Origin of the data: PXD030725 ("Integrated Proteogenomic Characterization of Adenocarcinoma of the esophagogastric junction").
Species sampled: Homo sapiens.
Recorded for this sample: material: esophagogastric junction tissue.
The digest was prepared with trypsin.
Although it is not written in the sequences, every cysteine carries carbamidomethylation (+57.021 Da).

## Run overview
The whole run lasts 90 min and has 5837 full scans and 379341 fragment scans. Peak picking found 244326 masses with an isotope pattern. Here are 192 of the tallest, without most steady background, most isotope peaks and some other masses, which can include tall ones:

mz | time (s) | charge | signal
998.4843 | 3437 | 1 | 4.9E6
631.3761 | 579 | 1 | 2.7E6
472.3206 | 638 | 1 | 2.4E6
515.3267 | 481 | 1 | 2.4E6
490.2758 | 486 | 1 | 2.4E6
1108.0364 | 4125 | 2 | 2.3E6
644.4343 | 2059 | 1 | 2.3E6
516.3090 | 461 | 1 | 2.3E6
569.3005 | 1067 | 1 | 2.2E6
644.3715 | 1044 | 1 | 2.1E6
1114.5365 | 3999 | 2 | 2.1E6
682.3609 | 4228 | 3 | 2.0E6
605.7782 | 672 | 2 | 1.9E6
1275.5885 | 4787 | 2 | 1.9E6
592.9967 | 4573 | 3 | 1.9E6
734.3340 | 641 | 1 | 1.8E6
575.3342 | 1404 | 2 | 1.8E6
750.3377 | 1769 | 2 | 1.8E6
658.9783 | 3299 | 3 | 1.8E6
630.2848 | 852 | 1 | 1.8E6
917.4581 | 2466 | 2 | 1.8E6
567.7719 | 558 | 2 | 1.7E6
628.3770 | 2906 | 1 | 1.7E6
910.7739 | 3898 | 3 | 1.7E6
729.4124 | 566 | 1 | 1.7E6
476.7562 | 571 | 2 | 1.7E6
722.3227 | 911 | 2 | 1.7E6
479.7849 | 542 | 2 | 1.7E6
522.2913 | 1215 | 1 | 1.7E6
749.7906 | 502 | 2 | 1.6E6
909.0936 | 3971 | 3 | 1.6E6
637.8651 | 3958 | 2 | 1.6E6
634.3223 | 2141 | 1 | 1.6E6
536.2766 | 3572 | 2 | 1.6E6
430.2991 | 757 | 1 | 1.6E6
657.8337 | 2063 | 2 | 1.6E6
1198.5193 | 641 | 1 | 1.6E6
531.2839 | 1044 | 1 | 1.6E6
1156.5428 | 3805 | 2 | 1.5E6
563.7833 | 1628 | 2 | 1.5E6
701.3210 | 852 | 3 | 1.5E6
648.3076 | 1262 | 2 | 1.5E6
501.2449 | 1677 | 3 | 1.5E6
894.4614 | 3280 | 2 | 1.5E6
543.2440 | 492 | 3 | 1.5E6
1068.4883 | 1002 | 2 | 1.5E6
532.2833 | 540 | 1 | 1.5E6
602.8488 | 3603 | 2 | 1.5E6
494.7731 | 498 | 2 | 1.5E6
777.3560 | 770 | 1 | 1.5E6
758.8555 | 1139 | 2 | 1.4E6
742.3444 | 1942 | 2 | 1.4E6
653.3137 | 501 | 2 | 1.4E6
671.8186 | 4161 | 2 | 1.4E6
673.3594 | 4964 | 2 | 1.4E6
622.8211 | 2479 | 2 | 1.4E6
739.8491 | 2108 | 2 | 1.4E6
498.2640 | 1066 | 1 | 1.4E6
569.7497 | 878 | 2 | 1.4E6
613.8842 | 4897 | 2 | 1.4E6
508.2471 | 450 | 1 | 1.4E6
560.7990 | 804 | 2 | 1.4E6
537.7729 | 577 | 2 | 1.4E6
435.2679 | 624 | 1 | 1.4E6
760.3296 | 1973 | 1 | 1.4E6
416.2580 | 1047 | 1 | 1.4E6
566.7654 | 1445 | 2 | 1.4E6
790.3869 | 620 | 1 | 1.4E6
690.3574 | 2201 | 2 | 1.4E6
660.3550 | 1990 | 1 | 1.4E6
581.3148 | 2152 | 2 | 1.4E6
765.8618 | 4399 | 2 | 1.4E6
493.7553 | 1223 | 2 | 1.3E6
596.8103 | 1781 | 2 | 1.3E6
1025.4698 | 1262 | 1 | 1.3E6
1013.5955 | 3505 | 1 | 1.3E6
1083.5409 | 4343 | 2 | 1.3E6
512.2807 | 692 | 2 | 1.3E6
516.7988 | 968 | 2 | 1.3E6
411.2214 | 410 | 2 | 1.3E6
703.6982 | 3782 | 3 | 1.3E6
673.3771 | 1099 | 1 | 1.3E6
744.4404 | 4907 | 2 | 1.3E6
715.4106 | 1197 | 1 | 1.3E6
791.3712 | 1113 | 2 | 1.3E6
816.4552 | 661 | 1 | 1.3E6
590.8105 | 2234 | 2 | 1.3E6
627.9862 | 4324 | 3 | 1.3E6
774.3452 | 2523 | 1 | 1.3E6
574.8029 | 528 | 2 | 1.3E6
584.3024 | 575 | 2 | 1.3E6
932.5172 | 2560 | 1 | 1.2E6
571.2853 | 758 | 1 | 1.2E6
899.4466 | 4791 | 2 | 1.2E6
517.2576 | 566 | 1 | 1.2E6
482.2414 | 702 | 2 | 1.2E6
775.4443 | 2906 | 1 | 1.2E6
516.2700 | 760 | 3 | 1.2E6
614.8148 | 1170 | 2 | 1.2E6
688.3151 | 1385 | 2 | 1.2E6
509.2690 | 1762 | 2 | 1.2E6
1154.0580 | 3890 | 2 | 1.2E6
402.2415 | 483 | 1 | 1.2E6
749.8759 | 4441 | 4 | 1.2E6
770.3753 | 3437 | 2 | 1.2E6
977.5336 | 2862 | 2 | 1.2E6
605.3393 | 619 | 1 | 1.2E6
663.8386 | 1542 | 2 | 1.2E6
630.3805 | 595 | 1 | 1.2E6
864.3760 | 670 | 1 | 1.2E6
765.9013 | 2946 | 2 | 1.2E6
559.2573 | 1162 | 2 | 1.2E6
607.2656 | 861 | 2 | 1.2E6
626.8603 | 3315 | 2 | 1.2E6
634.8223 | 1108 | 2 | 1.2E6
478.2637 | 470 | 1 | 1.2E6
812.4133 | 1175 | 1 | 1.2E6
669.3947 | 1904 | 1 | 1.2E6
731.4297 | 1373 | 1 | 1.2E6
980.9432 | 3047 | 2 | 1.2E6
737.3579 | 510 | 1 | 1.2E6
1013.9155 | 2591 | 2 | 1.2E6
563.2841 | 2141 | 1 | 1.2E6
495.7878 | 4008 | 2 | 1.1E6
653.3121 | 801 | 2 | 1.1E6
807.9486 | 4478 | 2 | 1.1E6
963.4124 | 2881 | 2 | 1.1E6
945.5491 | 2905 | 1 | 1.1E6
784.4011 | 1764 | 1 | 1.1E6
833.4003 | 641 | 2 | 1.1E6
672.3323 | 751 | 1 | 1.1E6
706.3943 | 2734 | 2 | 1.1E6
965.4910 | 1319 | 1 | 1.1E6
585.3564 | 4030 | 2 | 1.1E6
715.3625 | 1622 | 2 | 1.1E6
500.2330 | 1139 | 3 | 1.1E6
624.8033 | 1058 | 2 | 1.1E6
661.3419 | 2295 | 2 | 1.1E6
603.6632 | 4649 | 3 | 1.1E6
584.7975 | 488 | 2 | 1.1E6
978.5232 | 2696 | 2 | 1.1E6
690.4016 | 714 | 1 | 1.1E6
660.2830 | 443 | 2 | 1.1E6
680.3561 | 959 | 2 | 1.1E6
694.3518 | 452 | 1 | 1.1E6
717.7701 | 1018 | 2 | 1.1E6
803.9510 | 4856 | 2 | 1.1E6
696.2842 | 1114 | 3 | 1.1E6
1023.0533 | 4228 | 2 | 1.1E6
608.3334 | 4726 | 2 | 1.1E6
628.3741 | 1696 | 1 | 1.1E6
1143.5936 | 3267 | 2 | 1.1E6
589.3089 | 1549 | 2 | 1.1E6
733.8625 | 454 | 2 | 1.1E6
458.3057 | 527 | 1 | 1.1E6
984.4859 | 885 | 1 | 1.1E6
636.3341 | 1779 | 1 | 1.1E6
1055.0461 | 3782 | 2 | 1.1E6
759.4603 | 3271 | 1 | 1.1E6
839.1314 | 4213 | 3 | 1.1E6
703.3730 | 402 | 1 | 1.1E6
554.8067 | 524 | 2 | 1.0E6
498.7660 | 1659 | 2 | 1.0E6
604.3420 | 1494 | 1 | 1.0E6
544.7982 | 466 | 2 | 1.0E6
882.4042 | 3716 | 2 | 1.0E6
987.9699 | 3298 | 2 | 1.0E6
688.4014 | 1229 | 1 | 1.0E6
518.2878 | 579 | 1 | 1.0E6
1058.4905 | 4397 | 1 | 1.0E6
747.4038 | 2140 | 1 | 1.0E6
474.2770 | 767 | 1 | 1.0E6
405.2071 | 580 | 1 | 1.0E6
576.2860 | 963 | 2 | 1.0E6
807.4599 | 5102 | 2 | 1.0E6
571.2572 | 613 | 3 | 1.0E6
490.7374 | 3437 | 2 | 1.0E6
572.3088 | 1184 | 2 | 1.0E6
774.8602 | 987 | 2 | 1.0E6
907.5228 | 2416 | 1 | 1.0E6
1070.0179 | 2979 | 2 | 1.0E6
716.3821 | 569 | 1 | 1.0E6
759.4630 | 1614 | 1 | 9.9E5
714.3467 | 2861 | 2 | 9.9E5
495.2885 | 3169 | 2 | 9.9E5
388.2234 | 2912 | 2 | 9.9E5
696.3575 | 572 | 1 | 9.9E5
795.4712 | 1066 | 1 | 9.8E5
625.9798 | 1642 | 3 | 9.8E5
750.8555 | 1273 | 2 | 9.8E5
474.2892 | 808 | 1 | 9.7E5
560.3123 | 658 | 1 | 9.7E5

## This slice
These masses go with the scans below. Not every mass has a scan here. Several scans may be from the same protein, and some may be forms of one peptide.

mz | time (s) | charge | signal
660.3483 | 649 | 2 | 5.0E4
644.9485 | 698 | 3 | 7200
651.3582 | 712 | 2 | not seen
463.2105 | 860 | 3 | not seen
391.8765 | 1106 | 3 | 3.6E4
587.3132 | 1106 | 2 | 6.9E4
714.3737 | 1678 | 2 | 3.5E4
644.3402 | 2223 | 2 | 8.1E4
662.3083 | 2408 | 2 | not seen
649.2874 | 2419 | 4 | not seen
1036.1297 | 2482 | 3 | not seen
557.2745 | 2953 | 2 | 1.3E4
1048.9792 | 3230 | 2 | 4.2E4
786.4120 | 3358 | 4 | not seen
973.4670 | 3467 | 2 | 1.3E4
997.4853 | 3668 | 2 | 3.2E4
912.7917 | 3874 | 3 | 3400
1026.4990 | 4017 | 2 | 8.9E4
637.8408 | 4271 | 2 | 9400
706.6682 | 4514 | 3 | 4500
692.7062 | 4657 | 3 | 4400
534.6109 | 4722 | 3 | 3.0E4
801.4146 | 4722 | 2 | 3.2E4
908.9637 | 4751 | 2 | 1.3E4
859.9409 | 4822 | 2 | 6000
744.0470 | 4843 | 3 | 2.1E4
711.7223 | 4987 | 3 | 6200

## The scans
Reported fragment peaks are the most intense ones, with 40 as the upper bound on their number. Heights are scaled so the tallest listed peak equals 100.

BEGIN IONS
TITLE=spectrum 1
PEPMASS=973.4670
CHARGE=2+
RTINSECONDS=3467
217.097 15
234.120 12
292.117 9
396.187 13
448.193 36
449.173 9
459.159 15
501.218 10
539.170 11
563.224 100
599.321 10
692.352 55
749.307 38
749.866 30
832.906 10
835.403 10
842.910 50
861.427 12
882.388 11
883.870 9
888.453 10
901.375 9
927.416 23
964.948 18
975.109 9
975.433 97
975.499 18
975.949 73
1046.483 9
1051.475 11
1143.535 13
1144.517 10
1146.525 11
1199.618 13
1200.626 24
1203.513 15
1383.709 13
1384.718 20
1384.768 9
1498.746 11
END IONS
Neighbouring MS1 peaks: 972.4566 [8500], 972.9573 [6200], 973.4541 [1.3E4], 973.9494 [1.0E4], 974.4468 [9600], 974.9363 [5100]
ID: NFWDPSPQLDTQQEIK
Confidence in the match: fairly high, 90%
Peak assignments: 861.427 -> y7, 1199.618 -> y10 +PQL, 1383.709 -> y12 +PS, 692.352 -> y12++, 1498.746 -> y13 +D, 749.866 -> y13++, 842.910 -> y14++ +W, 448.193 -> b3 +NFW, 563.224 -> b4 +D, 234.120 -> a2, 964.948 -> precursor-NH3++, 1384.718 -> y12 isotope

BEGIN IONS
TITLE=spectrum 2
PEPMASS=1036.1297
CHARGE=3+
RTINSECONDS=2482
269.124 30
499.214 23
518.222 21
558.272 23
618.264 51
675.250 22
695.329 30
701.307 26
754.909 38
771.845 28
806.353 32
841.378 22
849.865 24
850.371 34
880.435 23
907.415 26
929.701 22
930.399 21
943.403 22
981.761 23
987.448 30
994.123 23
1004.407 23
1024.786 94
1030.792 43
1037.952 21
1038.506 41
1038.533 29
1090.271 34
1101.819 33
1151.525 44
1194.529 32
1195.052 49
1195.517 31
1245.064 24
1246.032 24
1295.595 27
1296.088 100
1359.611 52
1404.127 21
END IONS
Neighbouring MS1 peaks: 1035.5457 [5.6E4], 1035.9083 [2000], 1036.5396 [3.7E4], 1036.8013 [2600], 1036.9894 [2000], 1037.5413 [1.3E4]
ID: ETASQTTSSEISSVMVGETEASSSSQDKDK
Confidence in the match: low, 60%
Peak assignments: 849.865 -> y16++, 1194.529 -> y23++, 1245.064 -> y24++ +T, 1295.595 -> y25++ +T, 1359.611 -> y26++ +Q, 618.264 -> b6, 806.353 -> b8 +TS, 841.378 -> y16-NH3++, 499.214 -> b5-H2O, 701.307 -> b7-H2O, 1004.407 -> b10-H2O, 850.371 -> y16++ isotope

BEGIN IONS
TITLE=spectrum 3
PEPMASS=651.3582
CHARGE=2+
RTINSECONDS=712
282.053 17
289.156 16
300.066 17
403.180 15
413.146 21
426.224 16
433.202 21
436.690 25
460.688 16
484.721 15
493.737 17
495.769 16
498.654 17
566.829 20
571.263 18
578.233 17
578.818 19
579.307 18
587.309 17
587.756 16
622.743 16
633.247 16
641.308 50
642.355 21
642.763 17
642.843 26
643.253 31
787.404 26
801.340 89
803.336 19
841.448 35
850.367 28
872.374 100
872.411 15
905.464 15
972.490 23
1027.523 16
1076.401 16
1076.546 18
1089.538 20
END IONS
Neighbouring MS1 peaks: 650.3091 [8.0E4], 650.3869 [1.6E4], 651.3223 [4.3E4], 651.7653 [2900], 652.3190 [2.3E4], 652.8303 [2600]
ID: IPTRPFEEGKK
Confidence in the match: fairly high, 90%
Peak assignments: 495.769 -> y8++, 841.448 -> b7, 1027.523 -> b9 +EG, 642.355 -> precursor-H2O++, 642.843 -> precursor-NH3++

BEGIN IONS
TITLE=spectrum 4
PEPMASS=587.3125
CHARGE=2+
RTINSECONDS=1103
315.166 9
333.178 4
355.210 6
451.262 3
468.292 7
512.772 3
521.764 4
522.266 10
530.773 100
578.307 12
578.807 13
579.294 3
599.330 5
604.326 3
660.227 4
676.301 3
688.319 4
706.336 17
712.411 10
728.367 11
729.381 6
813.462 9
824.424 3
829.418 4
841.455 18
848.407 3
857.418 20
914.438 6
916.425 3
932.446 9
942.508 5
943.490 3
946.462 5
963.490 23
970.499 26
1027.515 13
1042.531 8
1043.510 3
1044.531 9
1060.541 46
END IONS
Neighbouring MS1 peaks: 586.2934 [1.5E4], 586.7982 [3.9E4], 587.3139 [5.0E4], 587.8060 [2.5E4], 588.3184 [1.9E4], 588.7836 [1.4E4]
ID: IPTRPFEEGK
Confidence in the match: high, 99%
Peak assignments: 333.178 -> y3 +EGK, 706.336 -> y6 +PFE, 963.490 -> y8 +TR, 1060.541 -> y9 +P, 530.773 -> y9++, 468.292 -> b4, 712.411 -> b6 +PF, 841.455 -> b7 +E, 970.499 -> b8 +E, 1027.515 -> b9 +G, 315.166 -> y3-H2O, 688.319 -> y6-H2O, 946.462 -> y8-NH3, 1042.531 -> y9-H2O, 1043.510 -> y9-NH3, 521.764 -> y9-H2O++, 522.266 -> y9-NH3++, 451.262 -> b4-NH3, 824.424 -> b7-NH3, 813.462 -> a7, 942.508 -> a8, 578.307 -> precursor-H2O++, 578.807 -> precursor-NH3++, 355.210 -> internal-PTR, 599.330 -> internal-PTRPF, 728.367 -> internal-PTRPFE

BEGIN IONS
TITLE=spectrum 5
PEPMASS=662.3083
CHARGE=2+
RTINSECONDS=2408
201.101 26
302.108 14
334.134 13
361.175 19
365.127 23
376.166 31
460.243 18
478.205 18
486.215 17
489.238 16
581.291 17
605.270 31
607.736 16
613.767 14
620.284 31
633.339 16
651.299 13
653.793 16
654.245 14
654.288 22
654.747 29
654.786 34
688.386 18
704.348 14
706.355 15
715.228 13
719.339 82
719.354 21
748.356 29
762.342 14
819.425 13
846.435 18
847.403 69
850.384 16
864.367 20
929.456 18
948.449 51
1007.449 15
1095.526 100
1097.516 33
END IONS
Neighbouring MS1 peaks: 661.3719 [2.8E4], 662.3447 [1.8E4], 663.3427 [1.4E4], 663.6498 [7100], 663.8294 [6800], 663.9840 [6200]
ID: PMFTQVCVEGR
Confidence in the match: high, 99%
Peak assignments: 361.175 -> y3 +EGR, 460.243 -> y4 +V, 620.284 -> y5 +C, 719.354 -> y6 +V, 847.403 -> y7 +Q, 948.449 -> y8 +T, 1095.526 -> y9 +F, 376.166 -> b3 +PMF, 605.270 -> b5 +TQ, 704.348 -> b6 +V, 864.367 -> b7 +C, 201.101 -> a2, 653.793 -> precursor-NH3++

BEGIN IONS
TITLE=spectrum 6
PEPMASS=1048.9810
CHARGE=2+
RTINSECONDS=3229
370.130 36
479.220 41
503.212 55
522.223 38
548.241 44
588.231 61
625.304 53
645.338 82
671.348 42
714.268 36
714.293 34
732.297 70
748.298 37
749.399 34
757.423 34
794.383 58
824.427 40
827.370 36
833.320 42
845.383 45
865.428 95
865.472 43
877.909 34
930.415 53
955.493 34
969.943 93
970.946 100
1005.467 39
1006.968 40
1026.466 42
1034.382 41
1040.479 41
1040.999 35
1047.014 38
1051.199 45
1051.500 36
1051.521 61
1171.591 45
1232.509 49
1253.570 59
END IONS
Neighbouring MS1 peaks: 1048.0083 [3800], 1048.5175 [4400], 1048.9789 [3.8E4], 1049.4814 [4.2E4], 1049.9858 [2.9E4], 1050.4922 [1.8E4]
ID: SAWGGEGSLGCGIGYGYLHR
Confidence in the match: medium, 80%
Peak assignments: 645.338 -> y5, 865.428 -> y7 +GY, 969.943 -> y18++, 1005.467 -> y19++ +A, 588.231 -> b6, 732.297 -> b8 +GS, 845.383 -> b9 +L, 714.293 -> b8-H2O, 827.370 -> b9-H2O, 1040.479 -> precursor-NH3++

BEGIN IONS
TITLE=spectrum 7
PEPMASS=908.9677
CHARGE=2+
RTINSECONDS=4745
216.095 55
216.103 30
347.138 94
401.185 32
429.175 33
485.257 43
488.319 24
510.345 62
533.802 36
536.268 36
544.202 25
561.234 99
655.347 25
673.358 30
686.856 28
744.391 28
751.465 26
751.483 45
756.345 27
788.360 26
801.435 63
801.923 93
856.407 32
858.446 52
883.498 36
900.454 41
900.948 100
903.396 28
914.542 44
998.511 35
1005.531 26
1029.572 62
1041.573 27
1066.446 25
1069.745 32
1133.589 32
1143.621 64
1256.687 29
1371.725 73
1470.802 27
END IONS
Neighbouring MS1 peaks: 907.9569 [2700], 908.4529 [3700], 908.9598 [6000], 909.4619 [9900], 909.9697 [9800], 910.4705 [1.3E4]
ID: TNMVDLNDYLQHILK
Confidence in the match: high, 99%
Peak assignments: 510.345 -> y4, 751.483 -> y6 +LQ, 914.542 -> y7 +Y, 1029.572 -> y8 +D, 1143.621 -> y9 +N, 1256.687 -> y10 +L, 1371.725 -> y11 +D, 1470.802 -> y12 +V, 801.435 -> y13++ +M, 858.446 -> y14++ +N, 216.095 -> b2 +TN, 347.138 -> b3 +M, 561.234 -> b5 +VD, 788.360 -> b7 +LN, 903.396 -> b8 +D, 1066.446 -> b9 +Y, 429.175 -> b4-NH3, 544.202 -> b5-NH3, 900.454 -> precursor-NH3++

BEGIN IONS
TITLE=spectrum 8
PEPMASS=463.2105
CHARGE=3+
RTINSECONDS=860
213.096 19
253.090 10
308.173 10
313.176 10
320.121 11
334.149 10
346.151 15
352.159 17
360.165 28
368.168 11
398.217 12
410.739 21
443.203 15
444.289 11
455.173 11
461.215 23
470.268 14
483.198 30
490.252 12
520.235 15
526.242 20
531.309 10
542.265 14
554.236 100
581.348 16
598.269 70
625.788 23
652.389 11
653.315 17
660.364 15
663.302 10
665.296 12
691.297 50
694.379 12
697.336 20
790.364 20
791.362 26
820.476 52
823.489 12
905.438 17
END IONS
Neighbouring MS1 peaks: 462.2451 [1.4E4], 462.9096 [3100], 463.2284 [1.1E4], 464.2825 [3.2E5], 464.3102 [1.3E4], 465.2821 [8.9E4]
ID: HDVMAHVHTFGH
Confidence in the match: high, 99%
Peak assignments: 213.096 -> y2 +GH, 360.165 -> y3 +F, 461.215 -> y4 +T, 598.269 -> y5 +H, 697.336 -> y6 +V, 905.438 -> y8 +AH, 625.788 -> y11++ +DVM, 253.090 -> b2 +HD, 352.159 -> b3 +V, 483.198 -> b4 +M, 554.236 -> b5 +A, 691.297 -> b6 +H, 346.151 -> b6++, 790.364 -> b7 +V, 443.203 -> y4-H2O, 334.149 -> b3-H2O, 526.242 -> a5, 663.302 -> a6, 308.173 -> internal-AHV

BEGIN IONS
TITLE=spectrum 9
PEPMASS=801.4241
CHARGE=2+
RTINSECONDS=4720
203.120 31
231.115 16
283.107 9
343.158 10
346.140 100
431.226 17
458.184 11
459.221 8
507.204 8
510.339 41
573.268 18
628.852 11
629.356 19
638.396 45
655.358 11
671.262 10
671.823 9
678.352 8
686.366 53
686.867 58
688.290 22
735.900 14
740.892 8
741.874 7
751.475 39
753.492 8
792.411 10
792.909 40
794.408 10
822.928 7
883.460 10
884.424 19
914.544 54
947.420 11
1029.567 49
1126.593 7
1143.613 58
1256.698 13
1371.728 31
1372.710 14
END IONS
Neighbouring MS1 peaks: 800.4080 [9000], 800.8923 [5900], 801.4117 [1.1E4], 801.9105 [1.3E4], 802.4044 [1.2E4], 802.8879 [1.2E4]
Against scan 7, the neutral mass is about 215.09 Da lighter. The peaks in common include that scan's y4, y6, y7, y8, y9, y10 and y11. Moved by the same mass: that scan's b5 to 346.140 (b3 here), b7 to 573.268 (b5 here).
ID: MVDLNDYLQHILK
Confidence in the match: high, 99%
Peak assignments: 510.339 -> y4, 638.396 -> y5 +Q, 751.475 -> y6 +L, 914.544 -> y7 +Y, 1029.567 -> y8 +D, 1143.613 -> y9 +N, 1256.698 -> y10 +L, 628.852 -> y10++, 1371.728 -> y11 +D, 686.366 -> y11++, 735.900 -> y12++ +V, 231.115 -> b2 +MV, 346.140 -> b3 +D, 459.221 -> b4 +L, 573.268 -> b5 +N, 688.290 -> b6 +D, 671.823 -> b11++, 1126.593 -> y9-NH3, 671.262 -> b6-NH3, 947.420 -> b8-NH3, 203.120 -> a2, 792.411 -> precursor-H2O++, 792.909 -> precursor-NH3++, 343.158 -> internal-DLN, 458.184 -> internal-DLND, 686.867 -> y11++ isotope

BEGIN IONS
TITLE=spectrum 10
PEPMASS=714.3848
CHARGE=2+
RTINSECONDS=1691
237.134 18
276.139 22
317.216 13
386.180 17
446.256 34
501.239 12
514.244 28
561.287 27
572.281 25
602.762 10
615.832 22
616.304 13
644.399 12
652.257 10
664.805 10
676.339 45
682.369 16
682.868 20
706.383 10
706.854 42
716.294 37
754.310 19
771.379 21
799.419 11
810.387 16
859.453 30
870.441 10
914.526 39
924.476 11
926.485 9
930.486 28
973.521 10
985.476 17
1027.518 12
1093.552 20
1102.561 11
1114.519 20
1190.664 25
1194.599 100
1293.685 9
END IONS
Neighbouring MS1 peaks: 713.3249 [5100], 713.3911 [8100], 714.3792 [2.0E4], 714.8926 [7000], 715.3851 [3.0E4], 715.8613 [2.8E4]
ID: THFQPAQLTTVGK
Confidence in the match: low, 45%
Peak assignments: 914.526 -> y9, 386.180 -> b3 +THF, 514.244 -> b4 +Q, 810.387 -> b7 +PAQ

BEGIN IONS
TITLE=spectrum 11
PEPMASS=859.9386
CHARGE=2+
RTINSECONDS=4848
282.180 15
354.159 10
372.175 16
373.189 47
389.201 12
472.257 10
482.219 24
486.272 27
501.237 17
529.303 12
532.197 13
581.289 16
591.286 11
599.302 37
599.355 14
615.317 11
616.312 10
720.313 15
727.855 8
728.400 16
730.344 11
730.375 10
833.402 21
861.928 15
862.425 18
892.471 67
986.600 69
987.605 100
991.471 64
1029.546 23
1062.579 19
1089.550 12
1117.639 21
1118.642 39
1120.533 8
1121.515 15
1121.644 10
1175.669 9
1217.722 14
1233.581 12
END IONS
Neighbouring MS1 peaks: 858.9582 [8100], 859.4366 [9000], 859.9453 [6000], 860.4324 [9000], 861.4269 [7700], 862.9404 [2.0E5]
ID: LCVILEPMQELMSR
Confidence in the match: fairly high, 90%
Peak assignments: 991.471 -> y8, 1233.581 -> y10 +LE, 373.189 -> b3 +LCV, 486.272 -> b4 +I, 599.355 -> b5 +L, 728.400 -> b6 +E
Probably co-isolated: EELQVMPGNIVFVLK, charge 2, m/z 858.47; its peaks: 372.175 -> b3, 599.302 -> b5, 730.344 -> b6, 986.600 -> y9, 1117.639 -> y10

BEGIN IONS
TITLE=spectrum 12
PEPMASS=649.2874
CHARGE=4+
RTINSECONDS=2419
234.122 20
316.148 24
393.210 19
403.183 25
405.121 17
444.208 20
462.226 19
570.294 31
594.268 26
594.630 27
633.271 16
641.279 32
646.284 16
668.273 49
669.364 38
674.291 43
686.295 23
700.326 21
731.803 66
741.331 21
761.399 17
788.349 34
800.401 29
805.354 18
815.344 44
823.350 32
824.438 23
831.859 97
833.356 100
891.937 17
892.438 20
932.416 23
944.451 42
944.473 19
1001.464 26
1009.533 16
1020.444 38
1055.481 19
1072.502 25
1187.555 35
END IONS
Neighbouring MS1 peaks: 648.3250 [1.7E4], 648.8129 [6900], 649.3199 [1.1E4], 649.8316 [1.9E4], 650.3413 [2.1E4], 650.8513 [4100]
ID: EAFHSNFVSLDCDQGSMVTQHGK
Confidence in the match: high, 99%
Peak assignments: 570.294 -> y5, 669.364 -> y6 +V, 800.401 -> y7 +M, 944.451 -> y9 +GS, 1072.502 -> y10 +Q, 1187.555 -> y11 +D, 594.268 -> y11++, 674.291 -> y12++ +C, 731.803 -> y13++ +D, 788.349 -> y14++ +L, 831.859 -> y15++ +S, 1055.481 -> y19++, 686.295 -> b6, 833.356 -> b7 +F, 932.416 -> b8 +V, 823.350 -> y15-NH3++, 668.273 -> b6-H2O, 815.344 -> b7-H2O, 1001.464 -> b9-H2O, 805.354 -> a7, 316.148 -> internal-SLD

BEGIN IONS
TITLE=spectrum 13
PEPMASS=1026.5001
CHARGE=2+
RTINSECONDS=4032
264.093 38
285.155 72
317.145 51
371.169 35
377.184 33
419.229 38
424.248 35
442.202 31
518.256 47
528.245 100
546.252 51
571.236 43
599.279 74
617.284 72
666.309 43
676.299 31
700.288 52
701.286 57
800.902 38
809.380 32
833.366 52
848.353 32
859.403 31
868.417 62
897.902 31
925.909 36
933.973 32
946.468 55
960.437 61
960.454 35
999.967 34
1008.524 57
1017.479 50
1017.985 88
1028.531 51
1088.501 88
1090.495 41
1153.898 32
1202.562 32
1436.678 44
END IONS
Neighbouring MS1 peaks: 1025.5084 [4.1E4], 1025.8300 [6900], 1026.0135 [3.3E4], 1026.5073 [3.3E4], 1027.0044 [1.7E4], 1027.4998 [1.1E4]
ID: GTTGTQASFLQLFEGDDHK
Confidence in the match: fairly high, 90%
Peak assignments: 700.288 -> y6, 960.437 -> y8 +LF, 1088.501 -> y9 +Q, 868.417 -> y15++, 317.145 -> b4, 546.252 -> b6 +TQ, 617.284 -> b7 +A, 666.309 -> y11-NH3++, 809.380 -> y14-NH3++, 859.403 -> y15-H2O++, 528.245 -> b6-H2O, 599.279 -> b7-H2O, 946.468 -> b10-H2O, 518.256 -> a6, 1017.479 -> precursor-H2O++, 419.229 -> internal-ASFL, 1017.985 -> precursor-H2O++ isotope

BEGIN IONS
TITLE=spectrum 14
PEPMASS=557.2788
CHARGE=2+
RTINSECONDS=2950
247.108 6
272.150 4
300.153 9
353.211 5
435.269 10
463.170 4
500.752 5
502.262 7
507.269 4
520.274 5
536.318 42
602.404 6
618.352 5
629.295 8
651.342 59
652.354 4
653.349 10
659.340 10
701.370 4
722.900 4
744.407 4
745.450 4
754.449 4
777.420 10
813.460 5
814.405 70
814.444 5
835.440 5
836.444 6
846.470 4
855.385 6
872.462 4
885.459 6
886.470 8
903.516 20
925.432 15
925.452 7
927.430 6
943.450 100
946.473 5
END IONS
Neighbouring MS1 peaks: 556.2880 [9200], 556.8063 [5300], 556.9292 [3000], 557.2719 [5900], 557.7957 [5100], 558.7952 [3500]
ID: AVEYDTLFR
Confidence in the match: high, 99%
Peak assignments: 435.269 -> y3 +LFR, 536.318 -> y4 +T, 651.342 -> y5 +D, 814.405 -> y6 +Y, 943.450 -> y7 +E, 300.153 -> b3 +AVE, 925.432 -> y7-H2O

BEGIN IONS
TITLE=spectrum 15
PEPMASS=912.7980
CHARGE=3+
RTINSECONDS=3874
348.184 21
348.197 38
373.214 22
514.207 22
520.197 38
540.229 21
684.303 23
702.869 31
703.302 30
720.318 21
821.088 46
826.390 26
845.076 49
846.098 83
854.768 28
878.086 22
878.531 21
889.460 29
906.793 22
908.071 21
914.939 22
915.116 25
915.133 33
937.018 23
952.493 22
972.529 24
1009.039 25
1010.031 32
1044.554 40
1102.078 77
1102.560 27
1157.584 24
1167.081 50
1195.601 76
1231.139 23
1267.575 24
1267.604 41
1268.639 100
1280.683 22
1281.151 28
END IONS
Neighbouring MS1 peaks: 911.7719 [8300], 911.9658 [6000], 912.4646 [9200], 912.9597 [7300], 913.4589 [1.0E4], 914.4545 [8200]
ID: SIFGEDALANVSIEKPIHQGPDAAVTG
Confidence in the match: fairly high, 90%
Peak assignments: 952.493 -> y19++, 1009.039 -> y20++ +L, 1044.554 -> y21++ +A, 1102.078 -> y22++ +D, 1268.639 -> y25++ +FGE, 846.098 -> y25+++, 348.197 -> b3 +SIF, 720.318 -> b7, 1102.560 -> b21++, 1195.601 -> b23++ +DA, 1231.139 -> b24++ +A, 1157.584 -> y23-H2O++, 906.793 -> precursor-H2O+++

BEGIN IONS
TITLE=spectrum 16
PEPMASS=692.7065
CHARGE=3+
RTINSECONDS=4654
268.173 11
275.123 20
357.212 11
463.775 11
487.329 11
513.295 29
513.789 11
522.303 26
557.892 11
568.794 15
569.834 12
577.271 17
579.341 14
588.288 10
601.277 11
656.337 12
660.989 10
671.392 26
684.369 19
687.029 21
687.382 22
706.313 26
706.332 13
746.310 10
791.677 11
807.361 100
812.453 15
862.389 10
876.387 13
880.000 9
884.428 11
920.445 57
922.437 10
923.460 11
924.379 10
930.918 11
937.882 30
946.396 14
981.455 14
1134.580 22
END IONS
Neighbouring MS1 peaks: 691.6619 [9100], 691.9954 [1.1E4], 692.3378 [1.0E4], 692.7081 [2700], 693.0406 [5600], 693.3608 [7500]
ID: HHGILLGTITLITELCER
Confidence in the match: fairly high, 90%
Peak assignments: 577.271 -> y4, 706.313 -> y5 +E, 807.361 -> y6 +T, 920.445 -> y7 +I, 1134.580 -> y9 +TL, 275.123 -> b2 +HH, 671.392 -> b6, 522.303 -> b10++, 513.295 -> b10-H2O++, 569.834 -> b11-H2O++, 687.029 -> precursor-NH3+++

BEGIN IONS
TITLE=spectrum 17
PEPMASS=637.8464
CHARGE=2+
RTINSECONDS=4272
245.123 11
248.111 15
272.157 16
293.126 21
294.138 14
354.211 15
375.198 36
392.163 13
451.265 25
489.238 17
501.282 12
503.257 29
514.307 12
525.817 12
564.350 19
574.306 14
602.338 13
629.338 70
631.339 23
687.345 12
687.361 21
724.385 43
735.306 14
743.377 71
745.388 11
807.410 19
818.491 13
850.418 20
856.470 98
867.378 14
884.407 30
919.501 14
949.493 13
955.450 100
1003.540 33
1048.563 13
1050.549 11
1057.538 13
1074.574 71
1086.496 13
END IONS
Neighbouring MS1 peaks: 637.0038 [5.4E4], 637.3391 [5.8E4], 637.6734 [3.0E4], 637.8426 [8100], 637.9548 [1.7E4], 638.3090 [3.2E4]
ID: TVAFLNQFVVH
Confidence in the match: high, 99%
Peak assignments: 354.211 -> y3 +VVH, 501.282 -> y4 +F, 629.338 -> y5 +Q, 743.377 -> y6 +N, 856.470 -> y7 +L, 1003.540 -> y8 +F, 1074.574 -> y9 +A, 272.157 -> b3 +TVA, 1057.538 -> y9-NH3, 514.307 -> b5-H2O, 503.257 -> internal-FLNQ

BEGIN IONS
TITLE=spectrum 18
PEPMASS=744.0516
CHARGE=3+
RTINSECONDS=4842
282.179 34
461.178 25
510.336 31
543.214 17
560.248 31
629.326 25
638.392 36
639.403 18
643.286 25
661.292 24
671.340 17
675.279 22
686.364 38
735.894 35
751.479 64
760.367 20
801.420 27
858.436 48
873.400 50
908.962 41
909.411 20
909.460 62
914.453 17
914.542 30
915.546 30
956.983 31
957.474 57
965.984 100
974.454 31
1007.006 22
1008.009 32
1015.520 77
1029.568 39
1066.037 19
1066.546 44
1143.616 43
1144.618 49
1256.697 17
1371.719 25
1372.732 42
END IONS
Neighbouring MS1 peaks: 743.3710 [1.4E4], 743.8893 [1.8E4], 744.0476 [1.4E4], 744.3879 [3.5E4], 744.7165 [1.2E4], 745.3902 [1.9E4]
Against scan 7, this peptide measures about 413.21 Da heavier. Recurring here: that scan's y6, y7, y8, y9, y10, y11, y13++ and y14++. Shifted by that mass: scan 7's b3 to 760.367 (b7 here), b5 to 974.454 (b9 here).
ID: VTVNTNMVDLNDYLQHILK
Confidence in the match: high, 99%
Peak assignments: 510.336 -> y4, 638.392 -> y5 +Q, 751.479 -> y6 +L, 914.542 -> y7 +Y, 1029.568 -> y8 +D, 1143.616 -> y9 +N, 1256.697 -> y10 +L, 1371.719 -> y11 +D, 686.364 -> y11++, 735.894 -> y12++ +V, 801.420 -> y13++ +M, 858.436 -> y14++ +N, 908.962 -> y15++ +T, 965.984 -> y16++ +N, 1015.520 -> y17++ +V, 1066.037 -> y18++ +T, 629.326 -> b6, 760.367 -> b7 +M, 974.454 -> b9 +VD, 956.983 -> y16-H2O++, 957.474 -> y16-NH3++, 1007.006 -> y17-NH3++, 282.179 -> b3-H2O, 461.178 -> internal-NTNM, 909.460 -> y15++ isotope, 915.546 -> y7 isotope, 1066.546 -> y18++ isotope, 1144.618 -> y9 isotope

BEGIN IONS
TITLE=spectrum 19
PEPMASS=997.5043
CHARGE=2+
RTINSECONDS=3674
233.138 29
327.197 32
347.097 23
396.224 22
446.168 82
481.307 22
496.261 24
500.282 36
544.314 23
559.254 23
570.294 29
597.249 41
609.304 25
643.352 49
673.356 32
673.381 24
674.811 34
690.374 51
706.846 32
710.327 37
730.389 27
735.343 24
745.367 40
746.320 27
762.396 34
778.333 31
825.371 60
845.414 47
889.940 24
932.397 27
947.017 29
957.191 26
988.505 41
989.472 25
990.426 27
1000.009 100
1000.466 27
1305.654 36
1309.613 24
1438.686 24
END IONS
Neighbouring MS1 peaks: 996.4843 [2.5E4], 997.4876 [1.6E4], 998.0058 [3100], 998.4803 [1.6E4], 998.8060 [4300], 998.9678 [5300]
ID: QVVSIYGSCLDVELQQR
Confidence in the match: fairly high, 90%
Peak assignments: 544.314 -> y4, 673.356 -> y5 +E, 327.197 -> b3 +QVV, 690.374 -> b6 +SIY, 396.224 -> b4-H2O, 730.389 -> b7-NH3, 988.505 -> precursor-H2O++

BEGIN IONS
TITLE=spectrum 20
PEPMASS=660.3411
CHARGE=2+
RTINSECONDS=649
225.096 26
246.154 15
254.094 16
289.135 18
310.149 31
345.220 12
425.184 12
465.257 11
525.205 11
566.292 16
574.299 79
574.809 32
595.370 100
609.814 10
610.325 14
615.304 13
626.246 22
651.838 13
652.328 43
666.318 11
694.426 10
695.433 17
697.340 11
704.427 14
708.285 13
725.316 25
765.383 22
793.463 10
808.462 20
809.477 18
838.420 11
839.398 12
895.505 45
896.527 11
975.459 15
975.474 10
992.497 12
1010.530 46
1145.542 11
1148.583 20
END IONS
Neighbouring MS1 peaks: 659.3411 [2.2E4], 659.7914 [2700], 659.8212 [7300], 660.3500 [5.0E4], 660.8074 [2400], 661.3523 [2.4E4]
ID: TAHDSNVLHVAR
Confidence in the match: high, 99%
Peak assignments: 246.154 -> y2 +AR, 345.220 -> y3 +V, 595.370 -> y5 +LH, 694.426 -> y6 +V, 808.462 -> y7 +N, 895.505 -> y8 +S, 1010.530 -> y9 +D, 574.299 -> y10++ +H, 609.814 -> y11++ +A, 310.149 -> b3 +TAH, 626.246 -> b6 +DSN, 725.316 -> b7 +V, 975.459 -> b9 +LH, 1145.542 -> b11 +VA, 465.257 -> y4-NH3, 708.285 -> b7-NH3, 651.838 -> precursor-NH3++

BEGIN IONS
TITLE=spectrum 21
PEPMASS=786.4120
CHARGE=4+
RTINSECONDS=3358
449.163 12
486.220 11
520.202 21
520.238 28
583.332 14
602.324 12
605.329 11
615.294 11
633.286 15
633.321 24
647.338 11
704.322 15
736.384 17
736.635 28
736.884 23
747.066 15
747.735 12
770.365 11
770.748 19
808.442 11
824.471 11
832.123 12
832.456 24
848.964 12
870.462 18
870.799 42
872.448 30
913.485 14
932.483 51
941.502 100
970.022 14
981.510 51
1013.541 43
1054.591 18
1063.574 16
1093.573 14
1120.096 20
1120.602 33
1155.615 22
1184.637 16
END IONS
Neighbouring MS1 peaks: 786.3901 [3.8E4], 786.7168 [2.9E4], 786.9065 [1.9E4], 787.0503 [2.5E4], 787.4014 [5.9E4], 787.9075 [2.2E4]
ID: SIFGEDALANVSIEKPIHQGPDAAVTGHIR
Confidence in the match: high, 99%
Peak assignments: 583.332 -> y5, 824.471 -> y8 +AAV, 1093.573 -> y11 +GPD, 736.384 -> y14++ +IHQ, 848.964 -> y16++ +KP, 913.485 -> y17++ +E, 970.022 -> y18++ +I, 1013.541 -> y19++ +S, 1120.096 -> y21++ +NV, 747.066 -> y21+++, 1155.615 -> y22++ +A, 770.748 -> y22+++, 808.442 -> y23+++ +L, 832.123 -> y24+++ +A, 870.462 -> y25+++ +D, 932.483 -> y27+++ +GE, 981.510 -> y28+++ +F, 449.163 -> internal-FGED, 736.884 -> y14++ isotope, 832.456 -> y24+++ isotope, 870.799 -> y25+++ isotope, 1120.602 -> y21++ isotope

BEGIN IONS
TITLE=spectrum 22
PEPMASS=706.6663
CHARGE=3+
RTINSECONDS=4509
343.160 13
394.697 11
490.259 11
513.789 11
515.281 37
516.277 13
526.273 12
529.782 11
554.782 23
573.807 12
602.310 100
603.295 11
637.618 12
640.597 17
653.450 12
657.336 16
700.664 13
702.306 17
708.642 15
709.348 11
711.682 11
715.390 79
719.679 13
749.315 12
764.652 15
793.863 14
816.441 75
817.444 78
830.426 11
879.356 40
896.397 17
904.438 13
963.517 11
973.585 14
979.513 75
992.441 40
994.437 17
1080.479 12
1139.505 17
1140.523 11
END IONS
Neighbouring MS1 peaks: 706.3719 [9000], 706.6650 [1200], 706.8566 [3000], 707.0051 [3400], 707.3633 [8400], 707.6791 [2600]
ID: DKPMYDEIFYTLSPVDGK
Confidence in the match: fairly high, 90%
Peak assignments: 515.281 -> y5, 602.310 -> y6 +S, 715.390 -> y7 +L, 816.441 -> y8 +T, 979.513 -> y9 +Y, 490.259 -> y9++, 879.356 -> b7, 992.441 -> b8 +I, 1139.505 -> b9 +F, 702.306 -> b11++ +YT, 554.782 -> y10-H2O++, 793.863 -> b13-NH3++, 700.664 -> precursor-H2O+++, 749.315 -> internal-PMYDEI, 817.444 -> y8 isotope

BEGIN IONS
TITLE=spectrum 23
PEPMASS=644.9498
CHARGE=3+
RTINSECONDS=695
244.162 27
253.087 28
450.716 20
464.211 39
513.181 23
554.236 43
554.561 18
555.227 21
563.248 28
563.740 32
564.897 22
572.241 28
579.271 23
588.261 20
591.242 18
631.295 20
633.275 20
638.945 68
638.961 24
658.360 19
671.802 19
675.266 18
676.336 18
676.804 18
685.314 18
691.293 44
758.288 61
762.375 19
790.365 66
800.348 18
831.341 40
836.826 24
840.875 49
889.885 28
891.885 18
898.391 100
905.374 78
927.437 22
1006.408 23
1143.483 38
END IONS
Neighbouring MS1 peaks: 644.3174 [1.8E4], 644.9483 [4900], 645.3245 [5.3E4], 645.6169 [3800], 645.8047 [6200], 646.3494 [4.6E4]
Relative to scan 8, this peptide measures about 545.22 Da heavier. Shared peaks include that scan's b5, b6 and b7. Shifted by that mass, divided by the ion's charge: scan 8's y3 to 905.374 (y7 here), y5 to 1143.483 (y9 here), y11++ to 898.391 (y15++ here).
ID: HDVMAHVHTFGHCCPK
Confidence in the match: high, 99%
Peak assignments: 244.162 -> y2 +PK, 905.374 -> y7, 1006.408 -> y8 +T, 1143.483 -> y9 +H, 572.241 -> y9++, 840.875 -> y14++, 898.391 -> y15++ +D, 554.236 -> b5, 691.293 -> b6 +H, 790.365 -> b7 +V, 927.437 -> b8 +H, 464.211 -> b8++, 685.314 -> b12++, 563.248 -> y9-H2O++, 889.885 -> y15-NH3++, 579.271 -> b10-H2O++, 638.945 -> precursor-H2O+++

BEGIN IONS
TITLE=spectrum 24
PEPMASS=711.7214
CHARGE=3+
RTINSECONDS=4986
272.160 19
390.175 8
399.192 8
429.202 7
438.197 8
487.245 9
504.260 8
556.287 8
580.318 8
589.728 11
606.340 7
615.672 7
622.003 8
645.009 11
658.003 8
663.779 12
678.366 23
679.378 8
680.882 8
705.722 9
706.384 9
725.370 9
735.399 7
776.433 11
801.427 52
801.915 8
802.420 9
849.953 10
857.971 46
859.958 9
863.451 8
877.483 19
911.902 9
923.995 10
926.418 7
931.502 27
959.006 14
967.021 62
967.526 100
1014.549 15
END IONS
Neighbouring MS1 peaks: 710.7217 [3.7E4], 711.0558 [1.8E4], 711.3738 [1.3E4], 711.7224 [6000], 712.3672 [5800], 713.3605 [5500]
ID: TVAFLNQFVVHTVQFLNR
Confidence in the match: fairly high, 90%
Peak assignments: 776.433 -> y6, 877.483 -> y7 +T, 1014.549 -> y8 +H, 801.427 -> y13++, 857.971 -> y14++ +L, 931.502 -> y15++ +F, 967.021 -> y16++ +A, 272.160 -> b3 +TVA, 735.399 -> y12-H2O++, 705.722 -> precursor-H2O+++, 390.175 -> internal-NQF, 967.526 -> y16++ isotope

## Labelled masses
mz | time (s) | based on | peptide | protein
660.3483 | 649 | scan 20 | TAHDSNVLHVAR | WDR41
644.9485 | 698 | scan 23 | HDVMAHVHTFGHCCPK | ADSL
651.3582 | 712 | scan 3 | IPTRPFEEGKK | GORASP2
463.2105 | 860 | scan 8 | HDVMAHVHTFGH | ADSL
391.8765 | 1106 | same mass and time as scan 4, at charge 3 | IPTRPFEEGK | GORASP2
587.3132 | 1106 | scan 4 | IPTRPFEEGK | GORASP2
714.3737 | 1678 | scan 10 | THFQPAQLTTVGK (only a guess) | ADSL, if the peptide is right
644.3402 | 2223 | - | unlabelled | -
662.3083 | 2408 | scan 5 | PMFTQVCVEGR | LDB1
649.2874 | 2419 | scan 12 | EAFHSNFVSLDCDQGSMVTQHGK | LDB1
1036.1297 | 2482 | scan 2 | ETASQTTSSEISSVMVGETEASSSSQDKDK (uncertain) | PPP4R2, if the peptide is right
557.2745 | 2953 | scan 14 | AVEYDTLFR | AP1G2
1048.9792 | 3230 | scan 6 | SAWGGEGSLGCGIGYGYLHR (uncertain) | GORASP2, if the peptide is right
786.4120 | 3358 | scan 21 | SIFGEDALANVSIEKPIHQGPDAAVTGHIR | COPB1
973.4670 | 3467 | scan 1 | NFWDPSPQLDTQQEIK | WDR41
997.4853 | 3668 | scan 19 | QVVSIYGSCLDVELQQR | AP1G2
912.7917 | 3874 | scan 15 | SIFGEDALANVSIEKPIHQGPDAAVTG | COPB1
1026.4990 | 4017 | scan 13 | GTTGTQASFLQLFEGDDHK | ADSL
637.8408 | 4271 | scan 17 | TVAFLNQFVVH | WASHC3
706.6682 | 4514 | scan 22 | DKPMYDEIFYTLSPVDGK | EHD3
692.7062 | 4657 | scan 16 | HHGILLGTITLITELCER | AP1G2
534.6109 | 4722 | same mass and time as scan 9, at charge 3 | MVDLNDYLQHILK | COPB1
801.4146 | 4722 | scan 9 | MVDLNDYLQHILK | COPB1
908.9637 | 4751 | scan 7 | TNMVDLNDYLQHILK | COPB1
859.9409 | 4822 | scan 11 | LCVILEPMQELMSR | LDB1 (or a close relative)
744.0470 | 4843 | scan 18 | VTVNTNMVDLNDYLQHILK | COPB1
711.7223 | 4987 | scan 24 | TVAFLNQFVVHTVQFLNR | WASHC3

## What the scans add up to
- Scans 1 and 20: 2 peptides of WD repeat-containing protein 41 (WDR41, Q9HAD4). These scans cover residues 261-276 and 320-331 of its 459 residues.
- Scans 3 and 4: 2 peptides of Golgi reassembly-stacking protein 2 (GORASP2, Q9H8Y8). These scans cover residues 202-212 of its 452 residues. Scan 6 may belong here too.
- Scans 5, 11 and 12: 3 peptides of LIM domain-binding protein 1 (LDB1, Q86U70). These scans cover residues 148-181 and 245-258 of its 411 residues. 1 of the peptides could also come from a close relative.
- Scans 7, 9, 15, 18 and 21: 5 peptides of Coatomer subunit beta (COPB1, P53618). These scans cover residues 853-871 and 899-928 of its 953 residues.
- Scans 8, 13 and 23: 3 peptides of Adenylosuccinate lyase (ADSL, P30566). These scans cover residues 86-101 and 200-218 of its 484 residues. Scan 10 may belong here too.
- Scans 14, 16 and 19: 3 peptides of AP-1 complex subunit gamma-like 2 (AP1G2, O75843). These scans cover residues 188-205 and 547-572 of its 785 residues.
- Scans 17 and 24: 2 peptides of WASH complex subunit 3 (WASHC3, Q9Y3C0). These scans cover residues 26-43 of its 194 residues.